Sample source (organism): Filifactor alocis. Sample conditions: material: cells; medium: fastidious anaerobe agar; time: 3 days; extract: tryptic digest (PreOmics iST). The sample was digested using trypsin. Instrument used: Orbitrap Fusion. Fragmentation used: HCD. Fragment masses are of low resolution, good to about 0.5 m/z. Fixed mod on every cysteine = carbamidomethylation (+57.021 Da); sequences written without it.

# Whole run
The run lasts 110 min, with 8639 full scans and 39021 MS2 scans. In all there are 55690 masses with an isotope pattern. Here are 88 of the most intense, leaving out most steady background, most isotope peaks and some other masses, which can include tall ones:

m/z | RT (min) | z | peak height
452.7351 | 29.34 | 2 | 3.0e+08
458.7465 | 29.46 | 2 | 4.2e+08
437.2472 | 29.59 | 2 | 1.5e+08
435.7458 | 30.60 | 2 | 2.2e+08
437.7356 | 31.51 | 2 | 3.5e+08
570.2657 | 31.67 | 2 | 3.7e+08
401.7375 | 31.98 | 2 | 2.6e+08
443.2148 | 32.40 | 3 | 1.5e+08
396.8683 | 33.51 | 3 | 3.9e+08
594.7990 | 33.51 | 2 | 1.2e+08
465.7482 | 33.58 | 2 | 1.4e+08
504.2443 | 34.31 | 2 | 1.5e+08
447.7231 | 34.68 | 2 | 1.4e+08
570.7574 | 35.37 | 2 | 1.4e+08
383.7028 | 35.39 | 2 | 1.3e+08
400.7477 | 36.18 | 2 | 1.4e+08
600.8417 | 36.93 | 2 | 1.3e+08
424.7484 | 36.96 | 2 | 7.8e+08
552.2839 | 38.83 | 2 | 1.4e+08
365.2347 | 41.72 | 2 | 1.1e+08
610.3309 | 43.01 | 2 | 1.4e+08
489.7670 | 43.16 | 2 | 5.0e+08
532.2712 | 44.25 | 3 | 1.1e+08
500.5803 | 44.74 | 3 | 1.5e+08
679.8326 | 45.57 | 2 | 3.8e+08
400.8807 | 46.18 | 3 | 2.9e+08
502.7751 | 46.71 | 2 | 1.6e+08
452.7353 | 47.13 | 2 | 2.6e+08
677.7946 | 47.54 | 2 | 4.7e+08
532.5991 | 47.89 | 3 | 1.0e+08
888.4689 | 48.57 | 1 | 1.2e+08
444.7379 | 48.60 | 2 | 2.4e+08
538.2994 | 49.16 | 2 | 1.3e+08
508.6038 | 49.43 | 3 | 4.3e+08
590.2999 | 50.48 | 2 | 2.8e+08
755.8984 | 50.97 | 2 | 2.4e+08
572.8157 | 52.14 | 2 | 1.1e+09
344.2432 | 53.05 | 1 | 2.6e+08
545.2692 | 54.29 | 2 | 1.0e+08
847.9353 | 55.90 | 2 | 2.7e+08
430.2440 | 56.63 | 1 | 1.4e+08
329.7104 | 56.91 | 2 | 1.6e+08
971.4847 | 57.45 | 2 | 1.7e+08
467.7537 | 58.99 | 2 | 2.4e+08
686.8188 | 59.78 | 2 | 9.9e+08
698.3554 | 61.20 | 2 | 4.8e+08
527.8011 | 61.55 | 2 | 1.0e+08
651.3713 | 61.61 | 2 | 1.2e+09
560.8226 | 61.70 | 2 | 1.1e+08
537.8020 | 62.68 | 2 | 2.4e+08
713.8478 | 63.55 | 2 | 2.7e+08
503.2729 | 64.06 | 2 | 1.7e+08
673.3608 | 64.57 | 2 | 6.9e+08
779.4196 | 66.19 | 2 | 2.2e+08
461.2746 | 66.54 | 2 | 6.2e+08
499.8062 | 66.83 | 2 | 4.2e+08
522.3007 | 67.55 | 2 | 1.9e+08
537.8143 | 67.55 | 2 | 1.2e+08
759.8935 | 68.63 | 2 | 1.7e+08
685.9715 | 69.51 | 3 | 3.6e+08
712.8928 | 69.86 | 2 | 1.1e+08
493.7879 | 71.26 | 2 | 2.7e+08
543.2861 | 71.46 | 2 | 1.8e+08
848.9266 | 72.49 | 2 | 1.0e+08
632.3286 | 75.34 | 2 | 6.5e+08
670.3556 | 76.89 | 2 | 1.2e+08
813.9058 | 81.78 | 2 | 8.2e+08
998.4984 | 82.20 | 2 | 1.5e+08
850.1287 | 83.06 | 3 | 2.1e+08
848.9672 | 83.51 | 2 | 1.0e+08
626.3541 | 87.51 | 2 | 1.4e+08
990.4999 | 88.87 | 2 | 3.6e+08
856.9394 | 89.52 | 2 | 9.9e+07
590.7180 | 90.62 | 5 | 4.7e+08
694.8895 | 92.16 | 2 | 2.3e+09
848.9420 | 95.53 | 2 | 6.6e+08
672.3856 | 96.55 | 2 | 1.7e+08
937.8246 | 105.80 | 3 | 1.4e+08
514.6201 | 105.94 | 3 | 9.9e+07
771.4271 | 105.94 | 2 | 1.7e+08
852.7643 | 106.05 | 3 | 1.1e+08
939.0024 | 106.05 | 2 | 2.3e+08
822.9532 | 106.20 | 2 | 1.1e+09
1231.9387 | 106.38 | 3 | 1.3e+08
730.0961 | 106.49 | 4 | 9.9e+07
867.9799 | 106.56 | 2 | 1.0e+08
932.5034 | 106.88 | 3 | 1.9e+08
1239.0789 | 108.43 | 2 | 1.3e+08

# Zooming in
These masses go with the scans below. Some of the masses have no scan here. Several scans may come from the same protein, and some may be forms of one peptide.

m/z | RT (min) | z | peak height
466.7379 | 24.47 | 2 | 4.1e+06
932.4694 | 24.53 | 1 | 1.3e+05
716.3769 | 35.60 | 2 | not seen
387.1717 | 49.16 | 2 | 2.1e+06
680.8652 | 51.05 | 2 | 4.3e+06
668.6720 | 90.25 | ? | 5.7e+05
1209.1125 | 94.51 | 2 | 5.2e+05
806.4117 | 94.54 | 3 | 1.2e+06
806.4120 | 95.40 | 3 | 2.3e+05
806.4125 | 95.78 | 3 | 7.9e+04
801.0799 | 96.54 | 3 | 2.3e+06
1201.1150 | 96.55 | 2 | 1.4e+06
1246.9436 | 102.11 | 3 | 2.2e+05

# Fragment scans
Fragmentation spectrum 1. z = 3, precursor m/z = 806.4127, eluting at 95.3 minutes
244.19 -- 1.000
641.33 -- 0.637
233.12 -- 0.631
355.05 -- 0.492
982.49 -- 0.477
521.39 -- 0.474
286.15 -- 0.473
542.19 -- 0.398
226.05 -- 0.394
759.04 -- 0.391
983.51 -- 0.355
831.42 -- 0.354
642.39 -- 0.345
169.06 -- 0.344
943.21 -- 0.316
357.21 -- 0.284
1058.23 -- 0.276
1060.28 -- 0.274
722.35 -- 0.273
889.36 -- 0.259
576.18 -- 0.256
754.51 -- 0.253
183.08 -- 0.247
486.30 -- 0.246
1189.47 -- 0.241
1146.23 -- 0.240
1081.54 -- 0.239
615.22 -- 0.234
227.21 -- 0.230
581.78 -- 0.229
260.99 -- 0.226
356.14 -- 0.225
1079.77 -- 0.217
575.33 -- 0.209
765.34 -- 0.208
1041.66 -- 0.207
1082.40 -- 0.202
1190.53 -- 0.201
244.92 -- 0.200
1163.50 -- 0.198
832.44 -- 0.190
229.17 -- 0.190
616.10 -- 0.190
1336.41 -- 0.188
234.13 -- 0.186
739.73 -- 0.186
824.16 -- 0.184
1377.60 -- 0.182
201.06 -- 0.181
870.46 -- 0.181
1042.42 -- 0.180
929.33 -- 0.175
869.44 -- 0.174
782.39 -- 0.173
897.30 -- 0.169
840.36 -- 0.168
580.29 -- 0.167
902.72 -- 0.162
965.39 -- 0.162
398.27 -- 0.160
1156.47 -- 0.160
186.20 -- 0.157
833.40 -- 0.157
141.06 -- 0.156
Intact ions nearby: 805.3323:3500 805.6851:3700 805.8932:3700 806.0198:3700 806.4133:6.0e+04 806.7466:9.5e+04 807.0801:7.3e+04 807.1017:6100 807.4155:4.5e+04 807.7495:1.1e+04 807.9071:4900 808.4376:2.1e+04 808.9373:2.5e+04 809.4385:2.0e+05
Putative peptide: M(+15.99)IPQEPGAGYEFVNNIVGGAIPK
Confidence in the match: 0.99
Other contenders: -
From: Elongation factor G (fusA, D6GR12)
Ion assignments: 226.05: y2-H2O | 233.12: a2 | 244.19: y2 | 260.99: b2 | 357.21: y3 | 486.30: b4 | 542.19: y6 | 615.22: b5 | 641.33: y7 | 642.39: y7 13C | 754.51: y8 | 840.36: b8 | 889.36: b16 2+ | 897.30: b9 | 982.49: y10 | 983.51: y10 13C | 1060.28: b10 | 1081.54: y11 | 1082.40: y11 13C | 1189.47: b11 | 1190.53: b11 13C | 1336.41: b12

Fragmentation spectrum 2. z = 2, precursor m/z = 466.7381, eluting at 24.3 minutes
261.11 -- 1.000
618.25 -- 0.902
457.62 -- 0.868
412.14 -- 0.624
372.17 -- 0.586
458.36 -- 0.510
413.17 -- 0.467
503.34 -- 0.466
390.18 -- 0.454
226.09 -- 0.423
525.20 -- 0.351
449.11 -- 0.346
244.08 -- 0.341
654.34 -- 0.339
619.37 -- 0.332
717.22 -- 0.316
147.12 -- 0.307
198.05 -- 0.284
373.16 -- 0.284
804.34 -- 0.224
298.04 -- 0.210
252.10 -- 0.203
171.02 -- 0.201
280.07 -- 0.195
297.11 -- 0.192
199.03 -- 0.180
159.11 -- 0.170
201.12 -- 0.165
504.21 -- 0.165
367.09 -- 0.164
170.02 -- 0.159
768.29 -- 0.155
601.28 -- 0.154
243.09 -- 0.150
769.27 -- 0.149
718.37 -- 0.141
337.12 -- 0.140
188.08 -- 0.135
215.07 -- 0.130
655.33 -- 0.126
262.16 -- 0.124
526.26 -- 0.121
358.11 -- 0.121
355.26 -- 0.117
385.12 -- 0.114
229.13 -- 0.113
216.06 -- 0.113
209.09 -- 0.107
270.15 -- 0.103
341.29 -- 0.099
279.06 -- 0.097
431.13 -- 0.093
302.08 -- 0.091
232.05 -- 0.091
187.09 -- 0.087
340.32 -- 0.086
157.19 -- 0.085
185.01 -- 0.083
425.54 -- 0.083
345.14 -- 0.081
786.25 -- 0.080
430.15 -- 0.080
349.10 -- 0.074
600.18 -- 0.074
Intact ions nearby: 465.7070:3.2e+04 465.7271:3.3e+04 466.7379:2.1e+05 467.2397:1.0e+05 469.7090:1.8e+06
Putative peptide: QSVDIENK
Confidence in the match: 0.99
Other contenders: -
From: Elongation factor G (fusA, D6GR12)
Ion assignments: 147.12: y1 | 188.08: a2 | 198.05: b2-H2O | 216.06: b2 | 252.10: y4 2+ | 261.11: y2 | 297.11: b3-H2O | 298.04: b3-NH3 | 390.18: y3 | 412.14: b4-H2O | 430.15: b4 | 457.62: precursor-H2O 2+ | 503.34: y4 | 504.21: y4 13C | 525.20: b5-H2O | 526.26: b5-H2O 13C | 600.18: y5-H2O | 601.28: y5-NH3 | 618.25: y5 | 619.37: y5 13C | 717.22: y6 | 718.37: y6 13C | 768.29: b7-H2O | 786.25: b7 | 804.34: y7

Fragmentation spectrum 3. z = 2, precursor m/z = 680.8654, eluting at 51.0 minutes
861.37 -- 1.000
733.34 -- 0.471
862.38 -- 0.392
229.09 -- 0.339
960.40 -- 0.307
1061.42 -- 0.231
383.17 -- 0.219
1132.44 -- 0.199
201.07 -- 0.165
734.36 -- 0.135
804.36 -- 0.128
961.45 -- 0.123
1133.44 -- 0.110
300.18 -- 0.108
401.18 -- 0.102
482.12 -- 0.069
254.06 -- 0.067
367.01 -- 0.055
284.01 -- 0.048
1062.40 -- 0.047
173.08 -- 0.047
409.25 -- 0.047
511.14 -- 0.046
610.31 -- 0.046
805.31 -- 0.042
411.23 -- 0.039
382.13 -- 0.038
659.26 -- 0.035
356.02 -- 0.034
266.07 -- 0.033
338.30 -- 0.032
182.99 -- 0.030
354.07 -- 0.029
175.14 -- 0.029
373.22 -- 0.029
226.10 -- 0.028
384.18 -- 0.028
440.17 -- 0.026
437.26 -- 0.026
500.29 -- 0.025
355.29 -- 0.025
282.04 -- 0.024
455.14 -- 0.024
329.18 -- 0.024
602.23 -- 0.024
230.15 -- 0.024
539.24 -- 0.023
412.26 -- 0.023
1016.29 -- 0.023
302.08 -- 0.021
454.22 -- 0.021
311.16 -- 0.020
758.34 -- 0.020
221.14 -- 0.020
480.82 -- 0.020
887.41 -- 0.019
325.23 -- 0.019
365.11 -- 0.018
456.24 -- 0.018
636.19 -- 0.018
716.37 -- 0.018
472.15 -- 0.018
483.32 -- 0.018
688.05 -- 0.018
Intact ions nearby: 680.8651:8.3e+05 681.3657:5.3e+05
Putative peptide: VEATVGAPQVAYR
Confidence in the match: 0.99
Other contenders: -
From: Elongation factor G (fusA, D6GR12)
Ion assignments: 175.14: y1 | 201.07: a2 | 229.09: b2 | 282.04: b3-H2O | 300.18: b3 | 338.30: y2 | 373.22: a4 | 383.17: b4-H2O | 384.18: b4-H2O 13C | 401.18: b4 | 409.25: y3 | 482.12: b5-H2O | 483.32: b5-H2O 13C | 500.29: b5 | 539.24: b6-H2O | 610.31: b7-H2O | 636.19: y5 | 733.34: y6 | 734.36: y6 13C | 804.36: y7 | 805.31: y7 13C | 861.37: y8 | 862.38: y8 13C | 960.40: y9 | 961.45: y9 13C | 1061.42: y10 | 1062.40: y10 13C | 1132.44: y11 | 1133.44: y11 13C

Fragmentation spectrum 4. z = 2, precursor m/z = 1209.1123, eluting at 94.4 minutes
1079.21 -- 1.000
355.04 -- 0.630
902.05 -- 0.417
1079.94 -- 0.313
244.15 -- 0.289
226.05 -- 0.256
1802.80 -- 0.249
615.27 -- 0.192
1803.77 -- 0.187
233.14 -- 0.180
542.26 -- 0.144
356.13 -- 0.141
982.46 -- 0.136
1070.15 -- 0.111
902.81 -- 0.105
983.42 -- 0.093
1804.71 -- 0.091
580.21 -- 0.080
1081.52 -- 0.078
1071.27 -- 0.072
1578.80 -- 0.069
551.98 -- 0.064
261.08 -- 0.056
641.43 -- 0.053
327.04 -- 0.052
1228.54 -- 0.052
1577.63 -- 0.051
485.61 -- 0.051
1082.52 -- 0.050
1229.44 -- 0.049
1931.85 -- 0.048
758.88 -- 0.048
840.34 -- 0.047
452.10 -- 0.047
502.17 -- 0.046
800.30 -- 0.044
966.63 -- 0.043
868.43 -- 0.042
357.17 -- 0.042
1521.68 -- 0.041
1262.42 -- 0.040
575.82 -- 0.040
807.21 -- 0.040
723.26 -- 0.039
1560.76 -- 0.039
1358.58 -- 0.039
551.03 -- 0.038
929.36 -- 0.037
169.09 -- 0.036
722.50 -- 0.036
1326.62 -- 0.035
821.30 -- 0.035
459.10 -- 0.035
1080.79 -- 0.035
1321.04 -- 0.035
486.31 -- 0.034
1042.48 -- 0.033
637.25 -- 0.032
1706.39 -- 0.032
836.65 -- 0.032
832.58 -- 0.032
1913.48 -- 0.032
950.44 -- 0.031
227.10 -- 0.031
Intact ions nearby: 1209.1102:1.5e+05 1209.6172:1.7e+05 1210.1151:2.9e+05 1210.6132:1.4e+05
The same neutral mass as scan 1, in a different charge state. Recurring here: scan 1's b5, b8, y2, y3, y6, y7, y10 and y11.
Putative peptide: M(+15.99)IPQEPGAGYEFVNNIVGGAIPK
Confidence in the match: 0.99
Other contenders: -
From: Elongation factor G (fusA, D6GR12)
Ion assignments: 226.05: y2-H2O | 233.14: a2 | 244.15: y2 | 261.08: b2 | 357.17: y3 | 486.31: b4 | 542.26: y6 | 615.27: b5 | 641.43: y7 | 840.34: b8 | 868.43: y9 | 902.05: y18 2+ | 966.63: y19 2+ | 982.46: y10 | 983.42: y10 13C | 1042.48: b10-H2O | 1070.15: y21-H2O 2+ | 1079.21: y21 2+ | 1081.52: y11 | 1082.52: y11 13C | 1228.54: y12 | 1229.44: y12 13C | 1521.68: a14 | 1560.76: y15-NH3 | 1577.63: y15 | 1802.80: y18 | 1803.77: y18 13C | 1931.85: y19

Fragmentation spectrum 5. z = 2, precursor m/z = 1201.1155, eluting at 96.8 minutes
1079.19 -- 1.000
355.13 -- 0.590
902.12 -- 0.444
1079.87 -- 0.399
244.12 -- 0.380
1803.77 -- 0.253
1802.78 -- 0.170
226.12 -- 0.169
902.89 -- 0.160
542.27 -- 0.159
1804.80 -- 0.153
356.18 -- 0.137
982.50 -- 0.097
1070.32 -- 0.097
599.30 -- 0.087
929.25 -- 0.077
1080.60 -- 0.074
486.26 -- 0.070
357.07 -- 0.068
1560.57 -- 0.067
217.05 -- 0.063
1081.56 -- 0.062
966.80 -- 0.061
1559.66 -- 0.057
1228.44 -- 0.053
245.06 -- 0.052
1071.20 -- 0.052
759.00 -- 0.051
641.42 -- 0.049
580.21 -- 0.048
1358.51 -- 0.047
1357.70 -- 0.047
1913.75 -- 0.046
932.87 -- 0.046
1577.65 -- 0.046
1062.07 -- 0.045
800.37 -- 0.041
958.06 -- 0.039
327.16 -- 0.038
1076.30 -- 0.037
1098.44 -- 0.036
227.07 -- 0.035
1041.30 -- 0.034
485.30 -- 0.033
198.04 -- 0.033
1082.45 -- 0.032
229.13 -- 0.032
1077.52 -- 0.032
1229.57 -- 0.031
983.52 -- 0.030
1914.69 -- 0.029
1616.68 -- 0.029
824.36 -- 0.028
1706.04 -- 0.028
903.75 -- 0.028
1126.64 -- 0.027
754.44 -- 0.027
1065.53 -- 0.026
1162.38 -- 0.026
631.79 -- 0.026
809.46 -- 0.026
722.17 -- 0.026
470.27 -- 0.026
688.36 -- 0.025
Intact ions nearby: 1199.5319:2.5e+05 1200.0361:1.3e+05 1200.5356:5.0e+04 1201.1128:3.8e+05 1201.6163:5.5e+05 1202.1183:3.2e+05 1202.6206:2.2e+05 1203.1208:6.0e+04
Relative to scan 4, the neutral mass is about 15.99 Da lighter. Recurring here: that scan's y2, y6, y7, y10, y15, y18, y18 2+ and y21 2+. Moved by the same mass: that scan's b2 to 245.06, b4 to 470.27, b5 to 599.30, b8 to 824.36.
Putative peptide: MIPQEPGAGYEFVNNIVGGAIPK
Confidence in the match: 0.99
Other contenders: -
From: Elongation factor G (fusA, D6GR12)
Ion assignments: 217.05: a2 | 226.12: y2-H2O | 244.12: y2 | 245.06: b2 | 470.27: b4 | 485.30: y5 | 542.27: y6 | 599.30: b5 | 641.42: y7 | 754.44: y8 | 824.36: b8 | 902.12: y18 2+ | 982.50: y10 | 983.52: y10 13C | 1079.19: y21 2+ | 1357.70: y13 | 1358.51: y13 13C | 1577.65: y15 | 1802.78: y18

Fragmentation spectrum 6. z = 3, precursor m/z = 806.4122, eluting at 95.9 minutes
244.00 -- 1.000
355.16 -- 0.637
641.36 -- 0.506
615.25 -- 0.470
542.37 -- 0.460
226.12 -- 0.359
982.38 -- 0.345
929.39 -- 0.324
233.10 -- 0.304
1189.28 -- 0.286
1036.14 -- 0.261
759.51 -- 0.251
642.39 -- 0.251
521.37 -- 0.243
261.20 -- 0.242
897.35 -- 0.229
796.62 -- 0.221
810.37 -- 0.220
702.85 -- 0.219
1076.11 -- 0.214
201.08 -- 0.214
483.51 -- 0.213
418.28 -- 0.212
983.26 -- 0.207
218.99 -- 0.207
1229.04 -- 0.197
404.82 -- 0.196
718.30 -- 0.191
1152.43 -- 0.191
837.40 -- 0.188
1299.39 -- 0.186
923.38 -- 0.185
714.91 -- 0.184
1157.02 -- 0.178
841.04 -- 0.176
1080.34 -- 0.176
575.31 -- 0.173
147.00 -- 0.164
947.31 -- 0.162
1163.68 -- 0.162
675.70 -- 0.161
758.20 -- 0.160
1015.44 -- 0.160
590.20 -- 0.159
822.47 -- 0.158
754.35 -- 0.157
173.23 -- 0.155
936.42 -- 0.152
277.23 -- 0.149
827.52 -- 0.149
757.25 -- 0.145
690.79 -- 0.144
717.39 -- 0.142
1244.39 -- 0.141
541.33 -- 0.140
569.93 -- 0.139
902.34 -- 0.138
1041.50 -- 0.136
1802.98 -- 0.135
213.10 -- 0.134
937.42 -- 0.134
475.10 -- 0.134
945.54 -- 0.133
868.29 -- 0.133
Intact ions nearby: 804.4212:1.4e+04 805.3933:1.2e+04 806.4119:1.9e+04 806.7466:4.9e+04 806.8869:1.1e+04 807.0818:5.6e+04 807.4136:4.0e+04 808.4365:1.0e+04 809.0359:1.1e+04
The same precursor as scan 1. Shared peaks include scan 1's b5, b9, b11, y2, y6, y7, y8 and y10.
Putative peptide: M(+15.99)IPQEPGAGYEFVNNIVGGAIPK
Confidence in the match: 0.99
Other contenders: -
From: Elongation factor G (fusA, D6GR12)
Ion assignments: 147.00: y1 | 226.12: y2-H2O | 233.10: a2 | 244.00: y2 | 261.20: b2 | 541.33: y11 2+ | 542.37: y6 | 615.25: b5 | 641.36: y7 | 642.39: y7 13C | 718.30: b13 2+ | 754.35: y8 | 822.47: b8-H2O | 868.29: y9 | 897.35: b9 | 902.34: y18 2+ | 929.39: b17-H2O 2+ | 982.38: y10 | 983.26: y10 13C | 1189.28: b11 | 1802.98: y18

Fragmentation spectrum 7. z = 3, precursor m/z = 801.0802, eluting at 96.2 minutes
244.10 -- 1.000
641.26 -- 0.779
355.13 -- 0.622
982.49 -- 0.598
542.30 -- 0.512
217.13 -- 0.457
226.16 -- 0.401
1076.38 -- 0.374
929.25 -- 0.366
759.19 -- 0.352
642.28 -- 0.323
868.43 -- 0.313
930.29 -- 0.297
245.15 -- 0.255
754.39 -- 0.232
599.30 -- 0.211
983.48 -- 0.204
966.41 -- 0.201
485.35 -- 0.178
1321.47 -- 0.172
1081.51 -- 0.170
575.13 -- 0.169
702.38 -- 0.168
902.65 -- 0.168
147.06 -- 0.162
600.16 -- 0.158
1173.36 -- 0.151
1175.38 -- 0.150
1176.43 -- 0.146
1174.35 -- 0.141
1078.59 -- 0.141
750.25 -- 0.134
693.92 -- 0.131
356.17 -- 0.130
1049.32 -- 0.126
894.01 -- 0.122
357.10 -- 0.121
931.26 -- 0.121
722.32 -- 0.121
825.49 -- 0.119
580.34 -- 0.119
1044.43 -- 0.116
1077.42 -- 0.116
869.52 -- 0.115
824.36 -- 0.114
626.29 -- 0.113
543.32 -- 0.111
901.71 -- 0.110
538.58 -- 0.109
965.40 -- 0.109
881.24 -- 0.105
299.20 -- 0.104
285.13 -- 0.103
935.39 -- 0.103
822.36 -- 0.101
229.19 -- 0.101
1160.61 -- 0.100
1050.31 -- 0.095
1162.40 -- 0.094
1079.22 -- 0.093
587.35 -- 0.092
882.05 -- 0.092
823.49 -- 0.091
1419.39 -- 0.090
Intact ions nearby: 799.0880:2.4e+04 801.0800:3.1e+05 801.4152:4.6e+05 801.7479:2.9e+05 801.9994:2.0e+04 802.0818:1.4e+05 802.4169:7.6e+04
The same neutral mass as scan 5, at another charge. Shared peaks include that scan's b5, y2, y5, y6, y7, y8, y10 and y21 2+.
Putative peptide: MIPQEPGAGYEFVNNIVGGAIPK
Confidence in the match: 0.99
Other contenders: -
From: Elongation factor G (fusA, D6GR12)
Ion assignments: 147.06: y1 | 217.13: a2 | 226.16: y2-H2O | 244.10: y2 | 485.35: y5 | 542.30: y6 | 543.32: y6 13C | 587.35: b11 2+ | 599.30: b5 | 641.26: y7 | 642.28: y7 13C | 754.39: y8 | 824.36: b8 or b15 2+ | 868.43: y9 | 869.52: y9 13C | 881.24: b9 or b16 2+ | 966.41: y19 2+ | 982.49: y10 | 983.48: y10 13C | 1044.43: b10 | 1079.22: y21 2+ | 1081.51: y11 | 1173.36: b11 | 1174.35: b11 13C

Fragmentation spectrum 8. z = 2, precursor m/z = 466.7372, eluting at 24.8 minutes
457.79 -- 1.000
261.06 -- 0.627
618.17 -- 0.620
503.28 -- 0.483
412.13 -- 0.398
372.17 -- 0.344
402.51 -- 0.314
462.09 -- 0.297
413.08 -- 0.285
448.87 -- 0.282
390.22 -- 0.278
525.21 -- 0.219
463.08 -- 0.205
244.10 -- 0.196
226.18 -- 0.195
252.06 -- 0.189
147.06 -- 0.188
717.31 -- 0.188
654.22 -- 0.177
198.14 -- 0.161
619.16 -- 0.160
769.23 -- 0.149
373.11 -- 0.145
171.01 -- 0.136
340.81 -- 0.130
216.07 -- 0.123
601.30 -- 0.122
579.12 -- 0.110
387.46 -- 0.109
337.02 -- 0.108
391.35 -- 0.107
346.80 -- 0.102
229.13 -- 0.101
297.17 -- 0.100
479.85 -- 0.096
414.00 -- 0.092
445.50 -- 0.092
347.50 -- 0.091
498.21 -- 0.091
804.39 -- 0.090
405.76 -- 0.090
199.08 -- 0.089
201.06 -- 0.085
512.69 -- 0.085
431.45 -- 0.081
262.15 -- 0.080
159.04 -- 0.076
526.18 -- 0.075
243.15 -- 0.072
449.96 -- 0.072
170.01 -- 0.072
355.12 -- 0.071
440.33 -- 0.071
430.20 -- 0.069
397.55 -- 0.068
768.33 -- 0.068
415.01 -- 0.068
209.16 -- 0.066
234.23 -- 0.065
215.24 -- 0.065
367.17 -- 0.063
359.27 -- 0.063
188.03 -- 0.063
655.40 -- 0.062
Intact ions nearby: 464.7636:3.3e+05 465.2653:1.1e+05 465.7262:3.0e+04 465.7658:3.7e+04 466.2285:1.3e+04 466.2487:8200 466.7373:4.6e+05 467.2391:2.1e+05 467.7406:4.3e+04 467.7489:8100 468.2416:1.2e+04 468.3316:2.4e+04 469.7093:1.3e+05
The same precursor as scan 2 and at about the same time. The peaks in common include that scan's y1, y2, y3, y4, y4 2+, y5, y6 and y7.
Putative peptide: QSVDIENK
Confidence in the match: 0.99
Other contenders: -
From: Elongation factor G (fusA, D6GR12)
Ion assignments: 147.06: y1 | 188.03: a2 | 216.07: b2 | 244.10: y2-NH3 | 252.06: y4 2+ | 261.06: y2 | 297.17: b3-H2O | 359.27: y6 2+ | 372.17: y3-H2O | 390.22: y3 | 402.51: y7 2+ | 412.13: b4-H2O | 430.20: b4 | 457.79: precursor-H2O 2+ | 503.28: y4 | 525.21: b5-H2O | 618.17: y5 | 619.16: y5 13C | 654.22: b6-H2O | 655.40: b6-H2O 13C | 717.31: y6 | 768.33: b7-H2O | 769.23: b7-NH3 | 804.39: y7

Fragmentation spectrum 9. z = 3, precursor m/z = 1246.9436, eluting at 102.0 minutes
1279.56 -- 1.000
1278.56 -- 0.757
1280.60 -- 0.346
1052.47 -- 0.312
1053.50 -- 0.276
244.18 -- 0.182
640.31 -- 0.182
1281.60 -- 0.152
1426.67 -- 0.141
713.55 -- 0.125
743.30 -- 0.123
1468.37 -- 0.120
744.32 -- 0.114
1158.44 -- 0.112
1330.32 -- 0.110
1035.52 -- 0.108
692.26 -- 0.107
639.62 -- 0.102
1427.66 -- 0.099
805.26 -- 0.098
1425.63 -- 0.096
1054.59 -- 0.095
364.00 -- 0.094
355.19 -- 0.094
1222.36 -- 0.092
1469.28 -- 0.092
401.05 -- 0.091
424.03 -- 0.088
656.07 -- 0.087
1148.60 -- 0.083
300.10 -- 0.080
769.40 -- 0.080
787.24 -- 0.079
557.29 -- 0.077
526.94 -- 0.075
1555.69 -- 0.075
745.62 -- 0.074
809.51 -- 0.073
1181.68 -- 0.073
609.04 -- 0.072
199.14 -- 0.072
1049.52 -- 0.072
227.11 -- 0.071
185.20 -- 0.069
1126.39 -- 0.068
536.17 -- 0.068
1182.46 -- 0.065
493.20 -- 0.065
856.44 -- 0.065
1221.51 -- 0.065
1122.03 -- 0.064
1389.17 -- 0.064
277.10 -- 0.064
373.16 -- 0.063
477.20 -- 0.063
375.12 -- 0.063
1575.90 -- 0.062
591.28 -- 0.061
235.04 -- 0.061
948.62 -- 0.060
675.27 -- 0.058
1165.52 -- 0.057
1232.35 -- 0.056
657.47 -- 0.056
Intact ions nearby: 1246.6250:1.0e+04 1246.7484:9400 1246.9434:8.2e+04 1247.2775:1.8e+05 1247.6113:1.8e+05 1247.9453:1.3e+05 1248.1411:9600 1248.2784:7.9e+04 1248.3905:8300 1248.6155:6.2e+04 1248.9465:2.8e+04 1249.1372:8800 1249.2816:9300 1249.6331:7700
Putative peptide: DTTTGDTLCDPAHPIILESM(+15.99)EFPEPVISVAIEPK
Confidence in the match: 0.90
Other contenders: -
From: Elongation factor G (fusA, D6GR12)
Ion assignments: 227.11: y2-NH3 | 244.18: y2 | 300.10: b3-H2O | 355.19: y3-H2O | 373.16: y3 | 401.05: b4-H2O | 526.94: y10 2+ | 557.29: y5 | 639.62: y12 2+ | 656.07: y6 | 692.26: b7 | 713.55: y13 2+ | 743.30: y7 | 787.24: b8-H2O | 805.26: b8 | 856.44: y8 | 1035.52: y10-NH3 | 1052.47: y10 | 1148.60: b21-H2O 2+ | 1181.68: y11 | 1222.36: b22-H2O 2+ or b22-NH3 2+ | 1278.56: y12 | 1279.56: b23 2+ | 1330.32: y24 2+ | 1425.63: y13

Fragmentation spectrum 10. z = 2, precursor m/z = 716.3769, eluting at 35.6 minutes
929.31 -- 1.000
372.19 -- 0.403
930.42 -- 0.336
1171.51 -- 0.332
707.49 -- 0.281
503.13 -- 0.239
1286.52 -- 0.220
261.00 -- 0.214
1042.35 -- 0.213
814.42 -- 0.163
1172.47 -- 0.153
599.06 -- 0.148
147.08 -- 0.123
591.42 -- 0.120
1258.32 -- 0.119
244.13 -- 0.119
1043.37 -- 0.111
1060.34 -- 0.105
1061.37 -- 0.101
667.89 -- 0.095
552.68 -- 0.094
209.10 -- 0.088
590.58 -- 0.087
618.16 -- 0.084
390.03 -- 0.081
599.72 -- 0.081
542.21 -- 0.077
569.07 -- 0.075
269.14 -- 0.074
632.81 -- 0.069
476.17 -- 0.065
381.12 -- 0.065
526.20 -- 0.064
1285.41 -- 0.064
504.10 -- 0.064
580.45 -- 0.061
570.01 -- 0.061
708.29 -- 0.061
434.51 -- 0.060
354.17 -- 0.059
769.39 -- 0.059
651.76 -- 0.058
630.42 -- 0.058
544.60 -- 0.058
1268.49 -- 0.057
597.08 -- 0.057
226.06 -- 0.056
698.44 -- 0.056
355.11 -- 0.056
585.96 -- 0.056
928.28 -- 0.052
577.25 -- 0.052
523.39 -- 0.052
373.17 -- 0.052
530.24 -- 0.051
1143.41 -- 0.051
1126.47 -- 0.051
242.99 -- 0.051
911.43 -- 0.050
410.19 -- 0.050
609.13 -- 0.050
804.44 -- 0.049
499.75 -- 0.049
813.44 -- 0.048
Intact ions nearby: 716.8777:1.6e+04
Against scan 2, this peptide measures about 499.28 Da heavier. Recurring here: scan 2's y1, y2, y3, y4 and y5. Moved by the same mass: that scan's b4 to 929.31 (b8 here), b7 to 1285.41 (b11 here).
Putative peptide: ETIRQSVDIENK
Confidence in the match: 0.99
Other contenders: -
From: Elongation factor G (fusA, D6GR12)
Ion assignments: 147.08: y1 | 242.99: y2-H2O | 261.00: y2 | 390.03: y3 | 503.13: y4 | 504.10: y4 13C | 544.60: y9 2+ | 618.16: y5 | 651.76: y11 2+ | 707.49: precursor-H2O 2+ | 814.42: b7 | 911.43: b8-H2O | 929.31: b8 | 930.42: b8 13C | 1042.35: b9 | 1043.37: b9 13C | 1171.51: b10 | 1172.47: b10 13C | 1268.49: b11-NH3 | 1285.41: b11

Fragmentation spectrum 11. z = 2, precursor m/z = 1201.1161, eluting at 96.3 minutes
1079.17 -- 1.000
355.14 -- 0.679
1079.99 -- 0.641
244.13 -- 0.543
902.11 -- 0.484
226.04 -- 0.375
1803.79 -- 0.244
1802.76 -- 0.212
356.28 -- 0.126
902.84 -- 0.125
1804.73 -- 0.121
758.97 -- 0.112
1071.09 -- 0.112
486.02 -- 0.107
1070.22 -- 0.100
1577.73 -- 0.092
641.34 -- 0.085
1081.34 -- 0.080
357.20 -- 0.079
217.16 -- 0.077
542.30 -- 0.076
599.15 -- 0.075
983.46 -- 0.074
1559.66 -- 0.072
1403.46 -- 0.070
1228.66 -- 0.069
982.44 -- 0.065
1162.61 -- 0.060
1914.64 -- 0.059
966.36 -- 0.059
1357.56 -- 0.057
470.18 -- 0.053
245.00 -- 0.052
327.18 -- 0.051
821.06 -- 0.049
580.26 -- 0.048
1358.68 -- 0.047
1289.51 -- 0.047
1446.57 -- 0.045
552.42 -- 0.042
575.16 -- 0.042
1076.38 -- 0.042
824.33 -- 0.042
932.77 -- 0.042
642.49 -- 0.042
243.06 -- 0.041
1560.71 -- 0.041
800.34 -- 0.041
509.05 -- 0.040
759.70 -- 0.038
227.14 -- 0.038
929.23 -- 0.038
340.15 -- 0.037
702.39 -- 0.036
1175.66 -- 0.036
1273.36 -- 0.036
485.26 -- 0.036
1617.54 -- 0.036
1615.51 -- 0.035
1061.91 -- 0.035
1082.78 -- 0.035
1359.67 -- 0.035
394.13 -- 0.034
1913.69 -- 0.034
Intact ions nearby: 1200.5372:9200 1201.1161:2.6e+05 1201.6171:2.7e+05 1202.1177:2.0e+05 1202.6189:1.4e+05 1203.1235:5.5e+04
Same neutral mass as scan 7, at another charge and at about the same time. The peaks in common include that scan's b5, y2, y5, y6, y7, y10, y19 2+ and y21 2+.
Putative peptide: MIPQEPGAGYEFVNNIVGGAIPK
Confidence in the match: 0.99
Other contenders: -
From: Elongation factor G (fusA, D6GR12)
Ion assignments: 217.16: a2 | 226.04: y2-H2O | 244.13: y2 | 340.15: y3-NH3 | 357.20: y3 | 470.18: b4 | 485.26: y5 | 542.30: y6 | 599.15: b5 | 641.34: y7 | 642.49: y7 13C | 824.33: b8 | 902.11: y18 2+ | 966.36: y19 2+ | 982.44: y10 | 1070.22: y21-H2O 2+ | 1079.17: y21 2+ | 1228.66: y12 | 1357.56: y13 | 1358.68: y13 13C | 1559.66: y15-H2O | 1577.73: y15 | 1802.76: y18 | 1803.79: y18 13C

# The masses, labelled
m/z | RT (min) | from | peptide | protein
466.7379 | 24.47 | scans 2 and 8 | QSVDIENK | fusA
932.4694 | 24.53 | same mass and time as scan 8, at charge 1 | QSVDIENK | fusA
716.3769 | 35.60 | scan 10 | ETIRQSVDIENK | fusA
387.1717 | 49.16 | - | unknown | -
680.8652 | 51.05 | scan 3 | VEATVGAPQVAYR | fusA
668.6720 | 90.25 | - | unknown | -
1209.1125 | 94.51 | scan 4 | M(+15.99)IPQEPGAGYEFVNNIVGGAIPK | fusA
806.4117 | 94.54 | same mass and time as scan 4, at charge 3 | M(+15.99)IPQEPGAGYEFVNNIVGGAIPK | fusA
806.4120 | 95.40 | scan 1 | M(+15.99)IPQEPGAGYEFVNNIVGGAIPK | fusA
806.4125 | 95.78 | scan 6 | M(+15.99)IPQEPGAGYEFVNNIVGGAIPK | fusA
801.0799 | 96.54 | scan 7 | MIPQEPGAGYEFVNNIVGGAIPK | fusA
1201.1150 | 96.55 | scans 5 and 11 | MIPQEPGAGYEFVNNIVGGAIPK | fusA
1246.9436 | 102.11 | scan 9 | DTTTGDTLCDPAHPIILESM(+15.99)EFPEPVISVAIEPK | fusA

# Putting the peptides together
- Scans 1, 2, 3, 4, 5, 6, 7, 8, 9, 10 and 11: 5 peptides of Elongation factor G (fusA, D6GR12). These scans cover residues 380-413, 469-493 and 511-533 of its 690 residues.